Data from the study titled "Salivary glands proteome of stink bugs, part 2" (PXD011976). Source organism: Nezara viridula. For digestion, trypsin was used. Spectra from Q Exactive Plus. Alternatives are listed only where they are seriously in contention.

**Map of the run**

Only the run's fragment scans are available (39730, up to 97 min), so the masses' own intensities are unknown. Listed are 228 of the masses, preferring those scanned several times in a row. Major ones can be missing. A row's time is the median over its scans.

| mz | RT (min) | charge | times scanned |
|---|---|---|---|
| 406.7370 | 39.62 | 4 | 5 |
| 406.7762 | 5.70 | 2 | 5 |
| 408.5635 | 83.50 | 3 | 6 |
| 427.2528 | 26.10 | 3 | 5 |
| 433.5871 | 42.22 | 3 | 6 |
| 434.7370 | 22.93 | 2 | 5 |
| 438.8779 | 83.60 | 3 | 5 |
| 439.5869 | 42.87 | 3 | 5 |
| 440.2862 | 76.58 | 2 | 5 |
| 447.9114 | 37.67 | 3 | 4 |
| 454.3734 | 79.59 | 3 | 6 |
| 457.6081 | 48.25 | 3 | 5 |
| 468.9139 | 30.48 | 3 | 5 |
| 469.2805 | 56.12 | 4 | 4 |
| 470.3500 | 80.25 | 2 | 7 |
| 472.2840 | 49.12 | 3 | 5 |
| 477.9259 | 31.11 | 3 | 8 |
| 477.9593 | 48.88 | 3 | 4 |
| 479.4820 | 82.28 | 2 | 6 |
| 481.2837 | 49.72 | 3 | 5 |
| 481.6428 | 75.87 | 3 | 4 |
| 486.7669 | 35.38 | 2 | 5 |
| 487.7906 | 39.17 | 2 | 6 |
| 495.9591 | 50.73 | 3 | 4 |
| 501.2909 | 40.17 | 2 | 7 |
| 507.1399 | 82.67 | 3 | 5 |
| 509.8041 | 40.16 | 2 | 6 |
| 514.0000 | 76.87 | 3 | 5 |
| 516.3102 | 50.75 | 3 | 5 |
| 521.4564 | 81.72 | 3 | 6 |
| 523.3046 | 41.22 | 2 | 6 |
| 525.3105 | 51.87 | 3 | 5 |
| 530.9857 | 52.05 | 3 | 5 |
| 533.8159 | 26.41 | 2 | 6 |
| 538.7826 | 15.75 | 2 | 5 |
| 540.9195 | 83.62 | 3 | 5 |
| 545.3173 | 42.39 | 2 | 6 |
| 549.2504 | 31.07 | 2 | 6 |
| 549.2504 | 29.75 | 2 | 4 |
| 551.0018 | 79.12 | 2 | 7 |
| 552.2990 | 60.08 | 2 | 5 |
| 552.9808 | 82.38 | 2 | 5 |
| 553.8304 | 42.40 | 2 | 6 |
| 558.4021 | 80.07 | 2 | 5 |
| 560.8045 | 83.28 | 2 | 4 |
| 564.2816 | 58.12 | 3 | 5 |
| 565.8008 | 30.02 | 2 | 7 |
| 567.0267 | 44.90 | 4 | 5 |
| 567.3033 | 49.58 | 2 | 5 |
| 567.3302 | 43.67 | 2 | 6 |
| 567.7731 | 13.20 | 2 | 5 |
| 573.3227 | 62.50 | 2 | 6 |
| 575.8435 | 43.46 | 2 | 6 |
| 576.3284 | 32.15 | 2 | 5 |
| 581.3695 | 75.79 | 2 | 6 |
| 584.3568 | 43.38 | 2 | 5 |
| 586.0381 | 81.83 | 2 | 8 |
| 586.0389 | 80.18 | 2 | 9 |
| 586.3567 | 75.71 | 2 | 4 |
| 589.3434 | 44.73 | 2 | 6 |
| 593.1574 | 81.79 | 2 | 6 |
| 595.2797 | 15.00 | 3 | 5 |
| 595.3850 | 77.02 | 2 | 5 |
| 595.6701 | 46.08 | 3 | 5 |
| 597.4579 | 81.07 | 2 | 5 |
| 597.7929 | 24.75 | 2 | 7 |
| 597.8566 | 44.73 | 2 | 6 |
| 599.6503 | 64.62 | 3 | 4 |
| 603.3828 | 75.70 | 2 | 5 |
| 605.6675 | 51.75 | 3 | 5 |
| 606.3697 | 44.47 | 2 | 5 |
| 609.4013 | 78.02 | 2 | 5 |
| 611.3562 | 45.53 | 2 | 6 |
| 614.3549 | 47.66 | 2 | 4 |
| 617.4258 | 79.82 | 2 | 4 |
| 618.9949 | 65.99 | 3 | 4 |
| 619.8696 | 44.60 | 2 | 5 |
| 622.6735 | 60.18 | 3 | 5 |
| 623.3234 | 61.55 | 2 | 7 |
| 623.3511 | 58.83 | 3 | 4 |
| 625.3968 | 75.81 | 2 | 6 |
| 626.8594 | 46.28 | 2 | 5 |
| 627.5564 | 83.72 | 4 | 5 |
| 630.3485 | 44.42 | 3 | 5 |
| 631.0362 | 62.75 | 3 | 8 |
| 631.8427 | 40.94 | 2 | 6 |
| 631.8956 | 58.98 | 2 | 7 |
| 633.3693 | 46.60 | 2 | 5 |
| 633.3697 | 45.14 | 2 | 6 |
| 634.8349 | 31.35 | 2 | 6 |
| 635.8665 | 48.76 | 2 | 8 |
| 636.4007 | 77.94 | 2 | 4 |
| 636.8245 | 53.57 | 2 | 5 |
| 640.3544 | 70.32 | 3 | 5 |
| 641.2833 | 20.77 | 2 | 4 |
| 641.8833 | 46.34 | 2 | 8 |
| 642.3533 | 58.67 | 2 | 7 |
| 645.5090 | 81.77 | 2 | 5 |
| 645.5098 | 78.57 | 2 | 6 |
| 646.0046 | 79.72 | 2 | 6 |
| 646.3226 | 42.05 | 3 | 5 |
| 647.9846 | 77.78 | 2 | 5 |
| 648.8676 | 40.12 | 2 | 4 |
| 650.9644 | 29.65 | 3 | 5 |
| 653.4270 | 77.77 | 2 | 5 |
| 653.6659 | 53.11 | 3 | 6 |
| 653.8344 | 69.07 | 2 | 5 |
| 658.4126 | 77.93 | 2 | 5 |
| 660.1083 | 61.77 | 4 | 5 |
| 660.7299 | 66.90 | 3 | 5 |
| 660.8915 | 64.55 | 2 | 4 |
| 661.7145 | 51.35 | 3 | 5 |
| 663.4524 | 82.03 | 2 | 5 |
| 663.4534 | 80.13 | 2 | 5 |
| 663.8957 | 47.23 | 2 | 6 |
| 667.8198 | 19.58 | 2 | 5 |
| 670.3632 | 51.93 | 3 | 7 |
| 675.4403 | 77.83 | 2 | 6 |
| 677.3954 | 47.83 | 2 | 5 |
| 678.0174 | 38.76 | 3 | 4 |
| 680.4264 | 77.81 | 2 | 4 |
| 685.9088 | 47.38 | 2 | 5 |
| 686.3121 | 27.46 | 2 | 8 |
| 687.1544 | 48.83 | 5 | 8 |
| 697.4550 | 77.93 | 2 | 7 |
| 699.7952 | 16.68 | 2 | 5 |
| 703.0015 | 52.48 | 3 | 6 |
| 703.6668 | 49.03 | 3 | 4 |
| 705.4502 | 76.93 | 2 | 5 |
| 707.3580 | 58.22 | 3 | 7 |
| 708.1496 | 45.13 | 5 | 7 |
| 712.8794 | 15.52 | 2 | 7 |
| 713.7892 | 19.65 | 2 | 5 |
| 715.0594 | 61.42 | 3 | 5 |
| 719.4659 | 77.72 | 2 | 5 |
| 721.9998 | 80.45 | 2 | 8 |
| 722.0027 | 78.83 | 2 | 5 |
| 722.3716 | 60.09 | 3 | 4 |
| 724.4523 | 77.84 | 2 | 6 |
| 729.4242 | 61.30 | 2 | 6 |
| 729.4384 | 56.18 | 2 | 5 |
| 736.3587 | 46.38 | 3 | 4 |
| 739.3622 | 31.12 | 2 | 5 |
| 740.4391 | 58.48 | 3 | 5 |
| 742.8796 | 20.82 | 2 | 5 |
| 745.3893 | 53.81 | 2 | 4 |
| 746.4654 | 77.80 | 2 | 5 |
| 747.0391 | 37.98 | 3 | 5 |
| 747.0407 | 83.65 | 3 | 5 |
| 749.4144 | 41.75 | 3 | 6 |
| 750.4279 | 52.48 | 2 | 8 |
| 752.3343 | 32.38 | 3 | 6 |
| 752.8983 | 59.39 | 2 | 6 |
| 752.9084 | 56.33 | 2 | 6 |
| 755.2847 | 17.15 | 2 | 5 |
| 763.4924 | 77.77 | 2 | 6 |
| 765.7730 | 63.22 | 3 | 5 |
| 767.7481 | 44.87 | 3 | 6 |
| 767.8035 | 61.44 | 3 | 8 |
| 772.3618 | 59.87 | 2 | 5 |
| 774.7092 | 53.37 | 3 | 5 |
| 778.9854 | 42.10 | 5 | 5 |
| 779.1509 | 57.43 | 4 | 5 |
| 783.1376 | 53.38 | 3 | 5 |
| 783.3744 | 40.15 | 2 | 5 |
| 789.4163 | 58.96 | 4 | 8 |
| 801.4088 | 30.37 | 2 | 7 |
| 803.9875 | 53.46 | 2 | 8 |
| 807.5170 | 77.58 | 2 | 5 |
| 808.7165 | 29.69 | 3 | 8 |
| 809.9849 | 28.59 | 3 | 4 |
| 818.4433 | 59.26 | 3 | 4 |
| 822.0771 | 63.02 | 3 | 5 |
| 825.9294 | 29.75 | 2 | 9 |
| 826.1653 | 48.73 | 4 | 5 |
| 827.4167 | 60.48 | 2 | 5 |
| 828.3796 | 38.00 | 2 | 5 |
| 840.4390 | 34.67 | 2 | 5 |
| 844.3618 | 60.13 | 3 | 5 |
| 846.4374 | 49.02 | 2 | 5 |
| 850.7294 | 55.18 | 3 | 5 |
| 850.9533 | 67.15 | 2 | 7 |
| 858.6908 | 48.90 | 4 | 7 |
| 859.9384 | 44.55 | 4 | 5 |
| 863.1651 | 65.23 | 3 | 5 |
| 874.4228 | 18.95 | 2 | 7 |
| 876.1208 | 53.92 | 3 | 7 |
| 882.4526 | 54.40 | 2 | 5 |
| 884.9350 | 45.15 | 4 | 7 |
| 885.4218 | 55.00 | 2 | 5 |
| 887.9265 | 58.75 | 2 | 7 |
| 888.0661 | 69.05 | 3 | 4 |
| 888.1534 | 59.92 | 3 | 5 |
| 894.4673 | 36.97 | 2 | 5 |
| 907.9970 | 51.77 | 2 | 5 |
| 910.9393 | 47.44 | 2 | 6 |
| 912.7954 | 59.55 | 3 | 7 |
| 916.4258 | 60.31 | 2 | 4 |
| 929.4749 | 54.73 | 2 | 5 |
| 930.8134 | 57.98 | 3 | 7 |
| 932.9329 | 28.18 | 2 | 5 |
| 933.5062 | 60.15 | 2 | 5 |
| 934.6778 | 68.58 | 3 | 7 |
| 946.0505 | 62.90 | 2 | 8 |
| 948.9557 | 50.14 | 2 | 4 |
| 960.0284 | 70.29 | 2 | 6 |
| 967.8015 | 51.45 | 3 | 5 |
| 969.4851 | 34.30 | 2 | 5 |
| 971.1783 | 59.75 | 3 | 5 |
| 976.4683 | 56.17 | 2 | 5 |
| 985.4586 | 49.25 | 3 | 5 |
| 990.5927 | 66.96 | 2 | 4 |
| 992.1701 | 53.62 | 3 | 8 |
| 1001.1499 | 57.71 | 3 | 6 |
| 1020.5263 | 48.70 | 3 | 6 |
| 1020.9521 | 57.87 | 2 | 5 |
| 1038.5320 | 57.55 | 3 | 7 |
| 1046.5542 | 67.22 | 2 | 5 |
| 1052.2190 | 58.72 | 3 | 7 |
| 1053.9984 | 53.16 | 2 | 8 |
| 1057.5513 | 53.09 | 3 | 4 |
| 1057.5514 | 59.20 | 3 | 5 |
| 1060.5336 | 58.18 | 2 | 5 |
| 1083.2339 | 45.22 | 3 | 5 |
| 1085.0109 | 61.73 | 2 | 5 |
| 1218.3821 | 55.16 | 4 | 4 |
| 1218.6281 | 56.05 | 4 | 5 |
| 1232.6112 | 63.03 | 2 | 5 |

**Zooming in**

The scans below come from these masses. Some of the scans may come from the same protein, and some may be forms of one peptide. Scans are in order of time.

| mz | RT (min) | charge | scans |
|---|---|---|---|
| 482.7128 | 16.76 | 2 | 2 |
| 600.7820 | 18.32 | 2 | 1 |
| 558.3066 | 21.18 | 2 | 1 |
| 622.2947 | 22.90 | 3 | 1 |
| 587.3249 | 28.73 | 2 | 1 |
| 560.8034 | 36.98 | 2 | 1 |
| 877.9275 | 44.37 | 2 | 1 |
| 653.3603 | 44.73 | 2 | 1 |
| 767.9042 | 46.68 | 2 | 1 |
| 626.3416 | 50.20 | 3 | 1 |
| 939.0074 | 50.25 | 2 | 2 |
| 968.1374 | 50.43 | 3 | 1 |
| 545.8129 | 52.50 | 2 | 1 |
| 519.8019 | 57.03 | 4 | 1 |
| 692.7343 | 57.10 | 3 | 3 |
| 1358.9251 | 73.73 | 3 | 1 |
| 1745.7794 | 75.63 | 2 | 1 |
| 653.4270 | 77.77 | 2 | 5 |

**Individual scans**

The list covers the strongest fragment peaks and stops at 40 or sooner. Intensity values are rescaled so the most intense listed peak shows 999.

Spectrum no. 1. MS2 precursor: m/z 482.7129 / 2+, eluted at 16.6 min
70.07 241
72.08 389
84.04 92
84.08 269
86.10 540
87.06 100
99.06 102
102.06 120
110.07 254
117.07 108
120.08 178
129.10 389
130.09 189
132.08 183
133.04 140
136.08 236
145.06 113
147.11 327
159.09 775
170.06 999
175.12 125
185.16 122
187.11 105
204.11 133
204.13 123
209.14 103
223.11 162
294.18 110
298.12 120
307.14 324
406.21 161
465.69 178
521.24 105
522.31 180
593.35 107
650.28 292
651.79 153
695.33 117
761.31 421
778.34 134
Top candidate: WQEDVC[Carbamidomethyl]K
Confidence: 0.99
What each peak is:
72.08 → Imm-V
84.04 → Imm-E-H2O
84.08 → Imm-K-NH3
102.06 → Imm-E
129.10 → y1-H2O
130.09 → y1-NH3
133.04 → Imm-C(cam)
147.11 → y1
159.09 → Imm-W
298.12 → b2-NH3
307.14 → y2
406.21 → y3
521.24 → y4
650.28 → y5
761.31 → y6-NH3
778.34 → y6

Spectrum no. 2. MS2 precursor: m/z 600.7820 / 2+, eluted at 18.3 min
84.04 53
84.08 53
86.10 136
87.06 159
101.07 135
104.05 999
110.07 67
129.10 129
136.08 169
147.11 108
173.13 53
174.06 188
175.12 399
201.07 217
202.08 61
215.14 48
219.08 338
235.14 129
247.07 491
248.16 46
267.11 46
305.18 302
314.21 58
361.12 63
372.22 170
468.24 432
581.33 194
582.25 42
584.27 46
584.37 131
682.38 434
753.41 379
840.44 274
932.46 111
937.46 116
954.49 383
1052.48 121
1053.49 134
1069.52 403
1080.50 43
Top candidate: MDNSATIYGTK
Confidence: 0.99
What each peak is:
84.08 → Imm-K-NH3
86.10 → Imm-L/I
87.06 → Imm-N
104.05 → Imm-M
129.10 → y1-H2O
136.08 → Imm-Y
147.11 → y1
202.08 → int NS
215.14 → int TI
219.08 → a2
247.07 → b2
248.16 → y2
305.18 → y3
361.12 → b3
468.24 → y4
581.33 → y5
682.38 → y6
753.41 → y7
840.44 → y8
937.46 → y9-NH3
954.49 → y9
1052.48 → y10-NH3
1053.49 → y10-NH3 M+1
1069.52 → y10

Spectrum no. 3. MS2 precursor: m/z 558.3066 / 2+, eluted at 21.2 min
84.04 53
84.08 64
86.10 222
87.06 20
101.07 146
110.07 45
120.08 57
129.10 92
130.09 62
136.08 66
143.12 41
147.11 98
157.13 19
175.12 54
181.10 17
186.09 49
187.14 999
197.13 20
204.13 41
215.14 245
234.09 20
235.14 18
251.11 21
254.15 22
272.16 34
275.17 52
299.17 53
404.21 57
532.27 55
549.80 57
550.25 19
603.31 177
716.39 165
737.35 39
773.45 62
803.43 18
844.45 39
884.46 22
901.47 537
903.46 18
Top candidate: TIGQLAQEAGK
Confidence: 0.99
What each peak is:
84.04 → Imm-E-H2O
84.08 → Imm-K-NH3
86.10 → Imm-L/I
101.07 → Imm-Q
129.10 → y1-H2O
130.09 → y1-NH3
147.11 → y1
186.09 → int GQ
187.14 → a2
197.13 → b2-H2O
204.13 → y2
215.14 → b2
254.15 → b3-H2O
272.16 → b3
275.17 → y3
299.17 → int IGQ
404.21 → y4
532.27 → y5
603.31 → y6
716.39 → y7
844.45 → y8
901.47 → y9

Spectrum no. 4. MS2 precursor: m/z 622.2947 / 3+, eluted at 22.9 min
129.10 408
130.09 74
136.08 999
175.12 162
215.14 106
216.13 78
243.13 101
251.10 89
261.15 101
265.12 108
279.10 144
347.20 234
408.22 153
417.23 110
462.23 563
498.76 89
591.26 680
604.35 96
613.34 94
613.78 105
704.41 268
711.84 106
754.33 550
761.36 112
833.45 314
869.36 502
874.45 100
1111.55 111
Top candidate: KPHVEIEYDYEDTAR
Confidence: 0.99
What each peak is:
136.08 → Imm-Y
175.12 → y1
215.14 → int EI-CO
243.13 → int EI
251.10 → int YD-CO
279.10 → int YD
347.20 → y3
408.22 → b7-H2O++
417.23 → b7++
462.23 → y4
498.76 → b8++
591.26 → y5
704.41 → b6
754.33 → y6
833.45 → b7
869.36 → y7
1111.55 → b9

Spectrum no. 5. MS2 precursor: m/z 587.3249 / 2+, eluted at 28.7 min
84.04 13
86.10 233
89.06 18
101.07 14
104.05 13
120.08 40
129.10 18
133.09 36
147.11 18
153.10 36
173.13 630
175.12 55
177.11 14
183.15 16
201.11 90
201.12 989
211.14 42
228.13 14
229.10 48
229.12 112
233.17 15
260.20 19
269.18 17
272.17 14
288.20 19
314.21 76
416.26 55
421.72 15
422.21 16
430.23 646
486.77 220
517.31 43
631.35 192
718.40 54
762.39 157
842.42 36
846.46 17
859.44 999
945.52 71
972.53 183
Top candidate: TVLPMNTQIR picked at isotope +1
Confidence: 0.90
What each peak is:
84.04 → Imm-Q-NH3
86.10 → Imm-L/I
101.07 → Imm-Q
104.05 → Imm-M
173.13 → a2
175.12 → y1
183.15 → int LP-CO
201.11 → int PM-CO
201.12 → b2
211.14 → int LP
229.10 → int PM
288.20 → y2
314.21 → b3
416.26 → y3
421.72 → y7-NH3++
422.21 → y7-NH3++ M+1
430.23 → y7++
486.77 → y8++
517.31 → y4
631.35 → y5
762.39 → y6
842.42 → y7-NH3
859.44 → y7
972.53 → y8

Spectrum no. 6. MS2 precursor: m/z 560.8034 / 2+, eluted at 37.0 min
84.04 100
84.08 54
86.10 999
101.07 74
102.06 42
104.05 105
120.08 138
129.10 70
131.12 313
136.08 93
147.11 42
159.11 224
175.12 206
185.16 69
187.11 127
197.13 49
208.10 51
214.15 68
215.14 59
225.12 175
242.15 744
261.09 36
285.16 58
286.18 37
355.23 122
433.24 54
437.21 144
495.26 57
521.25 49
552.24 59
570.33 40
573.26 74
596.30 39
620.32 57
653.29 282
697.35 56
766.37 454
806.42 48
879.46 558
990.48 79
Top candidate: LQIITDFDR
Confidence: 0.99
What each peak is:
84.04 → Imm-Q-NH3
86.10 → Imm-L/I
101.07 → Imm-Q
120.08 → Imm-F
175.12 → y1
197.13 → int IT-H2O
214.15 → a2
215.14 → int IT
225.12 → b2-NH3
242.15 → b2
355.23 → b3
437.21 → y3
495.26 → y8-H2O++
552.24 → y4
653.29 → y5
766.37 → y6
879.46 → y7
990.48 → y8-NH3
Likely interfering peptide: SVVVNAVQLATYSQAK, charge 3, m/z 559.98; its peaks: y1 147.11, b2 187.11, b3 286.18, y4 433.24, b6 570.33, y5 596.30, y6 697.35

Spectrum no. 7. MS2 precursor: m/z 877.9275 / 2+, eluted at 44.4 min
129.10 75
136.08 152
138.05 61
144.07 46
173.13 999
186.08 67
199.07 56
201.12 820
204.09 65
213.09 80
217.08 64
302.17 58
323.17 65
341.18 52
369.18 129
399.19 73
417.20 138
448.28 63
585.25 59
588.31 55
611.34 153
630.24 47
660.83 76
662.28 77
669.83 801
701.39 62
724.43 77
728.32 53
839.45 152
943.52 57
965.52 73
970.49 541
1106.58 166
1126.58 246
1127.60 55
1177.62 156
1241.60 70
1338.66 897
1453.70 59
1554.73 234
Top candidate: TVTDPDGVMDIYSTLK
Confidence: 0.99
What each peak is:
129.10 → y1-H2O
136.08 → Imm-Y
173.13 → a2
199.07 → int TD-H2O
201.12 → b2
213.09 → int DP
217.08 → int TD
302.17 → b3
369.18 → int PDGV
399.19 → b4-H2O
417.20 → b4
448.28 → y4
611.34 → y5
660.83 → y12-H2O++
669.83 → y12++
724.43 → y6
839.45 → y7
970.49 → y8
1126.58 → y10
1241.60 → y11
1338.66 → y12
1453.70 → y13
1554.73 → y14
Likely interfering peptide: EAFNNAYLELGGLGER, charge 2, m/z 876.93; its peaks: y6 588.31, y7 701.39, y9 943.52, y10 1106.58, y11 1177.62

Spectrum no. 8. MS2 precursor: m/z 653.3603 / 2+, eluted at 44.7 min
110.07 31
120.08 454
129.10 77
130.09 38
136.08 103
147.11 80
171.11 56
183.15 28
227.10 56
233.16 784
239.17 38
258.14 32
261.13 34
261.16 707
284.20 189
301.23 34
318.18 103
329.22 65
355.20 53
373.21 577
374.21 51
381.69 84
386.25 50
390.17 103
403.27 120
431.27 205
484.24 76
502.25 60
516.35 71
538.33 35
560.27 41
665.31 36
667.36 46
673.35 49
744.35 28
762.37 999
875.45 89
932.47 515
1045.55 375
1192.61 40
Top candidate: LFIGLPYEPEK
Confidence: 0.99
What each peak is:
120.08 → Imm-F
129.10 → y1-H2O
130.09 → y1-NH3
136.08 → Imm-Y
147.11 → y1
171.11 → int IG
227.10 → int EP
233.16 → a2
258.14 → y2-H2O
261.16 → b2
284.20 → int IGL
318.18 → int FIG
355.20 → y3-H2O
373.21 → y3
374.21 → int LPY
381.69 → y6++
390.17 → int PYE
403.27 → a4
431.27 → b4
484.24 → y4-H2O
502.25 → y4
665.31 → y5
744.35 → y6-H2O
762.37 → y6
875.45 → y7
932.47 → y8
1045.55 → y9

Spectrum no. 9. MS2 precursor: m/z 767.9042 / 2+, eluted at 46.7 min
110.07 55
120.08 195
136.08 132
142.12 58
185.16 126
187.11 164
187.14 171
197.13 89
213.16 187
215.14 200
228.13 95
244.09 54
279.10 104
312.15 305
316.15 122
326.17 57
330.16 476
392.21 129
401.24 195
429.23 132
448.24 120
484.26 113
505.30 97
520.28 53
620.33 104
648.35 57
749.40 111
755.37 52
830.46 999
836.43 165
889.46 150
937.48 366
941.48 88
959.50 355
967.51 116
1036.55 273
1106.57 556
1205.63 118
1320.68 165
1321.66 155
Top candidate: LTDVFEPLDLTGSK
Confidence: 0.99
What each peak is:
120.08 → Imm-F
187.14 → a2
197.13 → b2-H2O
215.14 → b2
312.15 → b3-H2O
316.15 → int TDV
326.17 → int PLD
330.16 → b3
392.21 → y4
401.24 → a4
429.23 → b4
505.30 → y5
620.33 → y6
830.46 → y8
941.48 → y9-H2O
959.50 → y9
1106.57 → y10
1205.63 → y11
1320.68 → y12

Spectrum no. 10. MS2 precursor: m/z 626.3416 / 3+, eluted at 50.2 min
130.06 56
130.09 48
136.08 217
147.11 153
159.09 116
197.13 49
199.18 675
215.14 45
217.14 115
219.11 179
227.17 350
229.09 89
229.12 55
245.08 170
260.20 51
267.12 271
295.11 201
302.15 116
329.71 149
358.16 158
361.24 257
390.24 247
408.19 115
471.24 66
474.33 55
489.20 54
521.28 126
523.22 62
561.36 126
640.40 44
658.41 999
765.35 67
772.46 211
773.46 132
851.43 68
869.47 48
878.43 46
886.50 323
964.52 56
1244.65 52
Top candidate: LLYMIDEINNPSITLK
Confidence: 0.99
What each peak is:
130.09 → y1-NH3
136.08 → Imm-Y
147.11 → y1
197.13 → int IT-H2O
199.18 → a2
215.14 → int IT
227.17 → b2
229.09 → int NN
229.12 → int ID
245.08 → int DE
260.20 → y2
267.12 → int YM-CO
295.11 → int YM
329.71 → y6++
358.16 → int IDE
361.24 → y3
390.24 → b3
408.19 → int LYM
471.24 → int IDEI
474.33 → y4
489.20 → int MIDE
521.28 → b4
523.22 → int YMID
561.36 → y5
640.40 → y6-H2O
658.41 → y6
869.47 → y8-NH3
878.43 → b7
886.50 → y8

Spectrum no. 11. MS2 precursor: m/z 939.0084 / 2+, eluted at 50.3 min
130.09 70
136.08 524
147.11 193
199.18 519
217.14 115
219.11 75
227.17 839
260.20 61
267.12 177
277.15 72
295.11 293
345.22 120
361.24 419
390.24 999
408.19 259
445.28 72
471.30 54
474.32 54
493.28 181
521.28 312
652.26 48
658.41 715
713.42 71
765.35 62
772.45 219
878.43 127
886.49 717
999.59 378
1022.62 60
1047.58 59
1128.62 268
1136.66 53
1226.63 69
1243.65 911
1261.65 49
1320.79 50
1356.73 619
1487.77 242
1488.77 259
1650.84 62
Same neutral mass as scan 10, at another charge and at about the same time. Shared peaks include that scan's b4, b7, y1, y2, y3, y4, y6 and y8.
Top candidate: LLYMIDEINNPSITLK
Confidence: 0.99
What each peak is:
130.09 → y1-NH3
136.08 → Imm-Y
147.11 → y1
199.18 → a2
227.17 → b2
260.20 → y2
267.12 → int YM-CO
277.15 → int LY
295.11 → int YM
361.24 → y3
390.24 → b3
408.19 → int LYM
474.32 → y4
493.28 → a4
521.28 → b4
658.41 → y6
772.45 → y7
878.43 → b7
886.49 → y8
1128.62 → y10
1226.63 → y11-NH3
1243.65 → y11
1356.73 → y12
1487.77 → y13
1488.77 → y13 M+1
1650.84 → y14

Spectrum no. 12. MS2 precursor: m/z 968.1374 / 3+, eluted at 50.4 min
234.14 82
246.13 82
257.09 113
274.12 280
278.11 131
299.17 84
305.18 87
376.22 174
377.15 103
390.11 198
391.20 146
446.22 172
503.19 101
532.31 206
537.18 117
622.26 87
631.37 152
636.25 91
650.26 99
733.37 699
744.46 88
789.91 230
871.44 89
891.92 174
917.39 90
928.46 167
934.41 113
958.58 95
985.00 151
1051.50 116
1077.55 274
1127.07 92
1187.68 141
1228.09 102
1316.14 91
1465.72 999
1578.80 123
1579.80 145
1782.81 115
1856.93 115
Top candidate: IC[Carbamidomethyl]NDFVNALNYLPDDEHQIVGVAASK
Confidence: 0.99
What each peak is:
234.14 → y2
246.13 → a2
274.12 → b2
278.11 → int NY
299.17 → int NAL
305.18 → y3
376.22 → y4
377.15 → int NDF
390.11 → int C[Carbamidomethyl]ND
391.20 → int LNY
503.19 → b4
532.31 → y6
537.18 → int C[Carbamidomethyl]NDF
622.26 → a5
631.37 → y7
650.26 → b5
733.37 → y14++
744.46 → y8
789.91 → y15++
871.44 → y16++
917.39 → b8-NH3
928.46 → y17++
934.41 → b8
985.00 → y18++
1077.55 → y20++
1127.07 → y21++
1465.72 → y14
1578.80 → y15
1579.80 → y15 M+1

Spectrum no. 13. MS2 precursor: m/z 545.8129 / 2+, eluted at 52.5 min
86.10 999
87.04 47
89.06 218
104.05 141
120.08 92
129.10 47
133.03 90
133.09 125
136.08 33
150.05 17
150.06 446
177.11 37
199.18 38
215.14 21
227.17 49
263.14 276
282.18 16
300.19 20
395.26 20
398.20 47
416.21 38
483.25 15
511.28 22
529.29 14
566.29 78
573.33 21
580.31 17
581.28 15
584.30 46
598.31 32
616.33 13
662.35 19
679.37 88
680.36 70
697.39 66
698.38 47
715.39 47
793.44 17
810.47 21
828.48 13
Top candidate: no reliable match

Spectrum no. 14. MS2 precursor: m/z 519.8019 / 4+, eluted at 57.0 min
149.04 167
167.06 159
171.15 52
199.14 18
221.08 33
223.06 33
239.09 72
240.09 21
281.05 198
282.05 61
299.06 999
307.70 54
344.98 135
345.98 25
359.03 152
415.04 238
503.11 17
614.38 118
Top candidate: VVITAADVLHSWAVPSLGIK
Confidence: 0.60
Other candidates: something else 0.40
What each peak is:
171.15 → a2
199.14 → b2
307.70 → y6++
614.38 → y6

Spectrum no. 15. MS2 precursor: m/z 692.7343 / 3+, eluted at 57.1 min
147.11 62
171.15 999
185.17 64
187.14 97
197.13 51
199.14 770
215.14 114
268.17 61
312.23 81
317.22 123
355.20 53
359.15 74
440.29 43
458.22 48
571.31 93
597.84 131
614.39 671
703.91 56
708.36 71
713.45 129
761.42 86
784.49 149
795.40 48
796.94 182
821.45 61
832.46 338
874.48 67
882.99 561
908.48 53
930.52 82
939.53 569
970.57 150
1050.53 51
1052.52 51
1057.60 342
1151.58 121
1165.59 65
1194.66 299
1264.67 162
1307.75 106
Top candidate: VVITAADVLHSWAVPSLGIK
Confidence: 0.99
What each peak is:
147.11 → y1
171.15 → a2
187.14 → int IT-CO
197.13 → int VP
199.14 → b2
215.14 → int IT
268.17 → int AVP
312.23 → b3
317.22 → y3
355.20 → int AVPS
359.15 → int TAAD
597.84 → y11++
614.39 → y6
703.91 → y13++
713.45 → y7
761.42 → y14++
784.49 → y8
796.94 → y15++
832.46 → y16++
874.48 → y17-NH3++
882.99 → y17++
930.52 → y18-H2O++
939.53 → y18++
970.57 → y9
1057.60 → y10
1194.66 → y11
1307.75 → y12

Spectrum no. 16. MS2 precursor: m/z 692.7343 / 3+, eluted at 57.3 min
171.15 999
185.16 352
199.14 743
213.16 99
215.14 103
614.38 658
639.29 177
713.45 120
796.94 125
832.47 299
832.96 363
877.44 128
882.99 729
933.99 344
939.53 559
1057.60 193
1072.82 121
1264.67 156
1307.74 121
Same precursor as scan 15 and at about the same time. Recurring here: scan 15's y6, y7, y10, y12, y15++, y16++, y17++ and y18++.
Top candidate: VVITAADVLHSWAVPSLGIK
Confidence: 0.90
What each peak is:
171.15 → a2
185.16 → int VI-CO
199.14 → b2
213.16 → int VI
215.14 → int IT
614.38 → y6
713.45 → y7
796.94 → y15++
832.47 → y16++
882.99 → y17++
939.53 → y18++
1057.60 → y10
1307.74 → y12

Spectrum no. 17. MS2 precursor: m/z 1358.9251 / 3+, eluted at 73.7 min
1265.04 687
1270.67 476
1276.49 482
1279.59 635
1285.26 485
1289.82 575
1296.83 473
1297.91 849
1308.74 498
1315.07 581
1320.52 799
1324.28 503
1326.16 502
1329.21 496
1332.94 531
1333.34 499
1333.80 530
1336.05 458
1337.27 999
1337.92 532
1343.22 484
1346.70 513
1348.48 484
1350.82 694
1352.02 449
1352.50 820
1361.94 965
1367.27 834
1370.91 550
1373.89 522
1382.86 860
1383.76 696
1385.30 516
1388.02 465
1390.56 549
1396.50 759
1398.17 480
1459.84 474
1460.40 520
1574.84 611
Top candidate: unassigned

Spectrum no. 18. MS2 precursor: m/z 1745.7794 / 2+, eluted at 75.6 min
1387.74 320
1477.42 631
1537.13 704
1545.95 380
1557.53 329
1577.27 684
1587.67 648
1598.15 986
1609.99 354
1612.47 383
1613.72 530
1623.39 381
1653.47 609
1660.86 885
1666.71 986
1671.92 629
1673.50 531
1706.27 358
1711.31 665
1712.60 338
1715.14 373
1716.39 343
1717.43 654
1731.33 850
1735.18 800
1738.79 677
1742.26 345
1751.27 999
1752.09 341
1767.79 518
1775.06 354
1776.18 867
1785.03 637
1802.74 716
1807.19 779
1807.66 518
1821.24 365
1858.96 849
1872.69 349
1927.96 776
Top candidate: unassigned

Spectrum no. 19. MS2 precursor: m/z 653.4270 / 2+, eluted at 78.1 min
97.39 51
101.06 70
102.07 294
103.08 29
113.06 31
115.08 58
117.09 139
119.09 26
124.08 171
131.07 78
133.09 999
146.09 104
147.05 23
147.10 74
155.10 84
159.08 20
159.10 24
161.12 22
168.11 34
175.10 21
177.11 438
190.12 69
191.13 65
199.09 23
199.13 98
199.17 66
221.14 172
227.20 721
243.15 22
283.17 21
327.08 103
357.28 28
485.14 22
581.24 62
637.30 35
Top candidate: none found

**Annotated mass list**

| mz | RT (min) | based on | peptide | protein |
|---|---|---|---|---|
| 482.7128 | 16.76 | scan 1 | WQEDVC[Carbamidomethyl]K | Trans-1,2-dihydrobenzene-1,2-diol dehydrogenase (A0A9P0E8G7) |
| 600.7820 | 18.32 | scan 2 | MDNSATIYGTK | Trans-1,2-dihydrobenzene-1,2-diol dehydrogenase (A0A9P0E8G7) |
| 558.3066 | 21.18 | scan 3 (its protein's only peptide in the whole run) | TIGQLAQEAGK | Alkaline phosphatase (A0A9P0HRA7) (rests on one peptide) |
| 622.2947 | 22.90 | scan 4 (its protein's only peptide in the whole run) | KPHVEIEYDYEDTAR | Protein MAK16 homolog (A0A9P0HLQ7) (rests on one peptide) |
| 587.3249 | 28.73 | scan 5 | TVLPMNTQIR picked at isotope +1 | CO2 |
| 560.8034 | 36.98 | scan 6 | LQIITDFDR | 5'-nucleotidase (A0A9P0MIT2) |
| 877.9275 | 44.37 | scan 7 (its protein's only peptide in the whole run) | TVTDPDGVMDIYSTLK | Acid phosphatase (A0A9P0MIV9) (rests on one peptide) |
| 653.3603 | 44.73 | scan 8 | LFIGLPYEPEK | 5'-nucleotidase (A0A9P0MIT2) |
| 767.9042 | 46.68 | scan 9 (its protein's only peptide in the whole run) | LTDVFEPLDLTGSK | Small ribosomal subunit protein uS9m (A0A9P0MRR0) (rests on one peptide) |
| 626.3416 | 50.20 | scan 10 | LLYMIDEINNPSITLK | CO2 |
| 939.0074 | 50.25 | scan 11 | LLYMIDEINNPSITLK | CO2 |
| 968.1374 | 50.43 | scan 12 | IC[Carbamidomethyl]NDFVNALNYLPDDEHQIVGVAASK | Trans-1,2-dihydrobenzene-1,2-diol dehydrogenase (A0A9P0E8G7) |
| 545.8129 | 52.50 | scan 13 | unknown | - |
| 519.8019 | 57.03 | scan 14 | VVITAADVLHSWAVPSLGIK (uncertain) | CO2, if the peptide is right |
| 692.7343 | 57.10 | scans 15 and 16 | VVITAADVLHSWAVPSLGIK | CO2 |
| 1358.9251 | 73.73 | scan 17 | unknown | - |
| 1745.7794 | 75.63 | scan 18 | unknown | - |
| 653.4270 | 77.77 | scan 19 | probably a PEG-type polymer or detergent, one of a series with steps of C2H4O | - |

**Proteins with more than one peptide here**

- Scans 1, 2 and 12: 3 peptides of Trans-1,2-dihydrobenzene-1,2-diol dehydrogenase (NEZAVI_LOCUS3548, A0A9P0E8G7). These scans cover residues 13-38, 233-243 and 316-322 of its 328 residues.
- Scans 5, 10, 11, 15 and 16: 3 peptides of Cytochrome c oxidase subunit 2 (CO2, B7S638). These scans cover residues 83-98 and 142-171 of its 226 residues. Scan 14 may belong here too.
- Scans 6 and 8: 2 peptides of 5'-nucleotidase (NEZAVI_LOCUS8463, A0A9P0MIT2). These scans cover residues 42-50 and 118-128 of its 365 residues.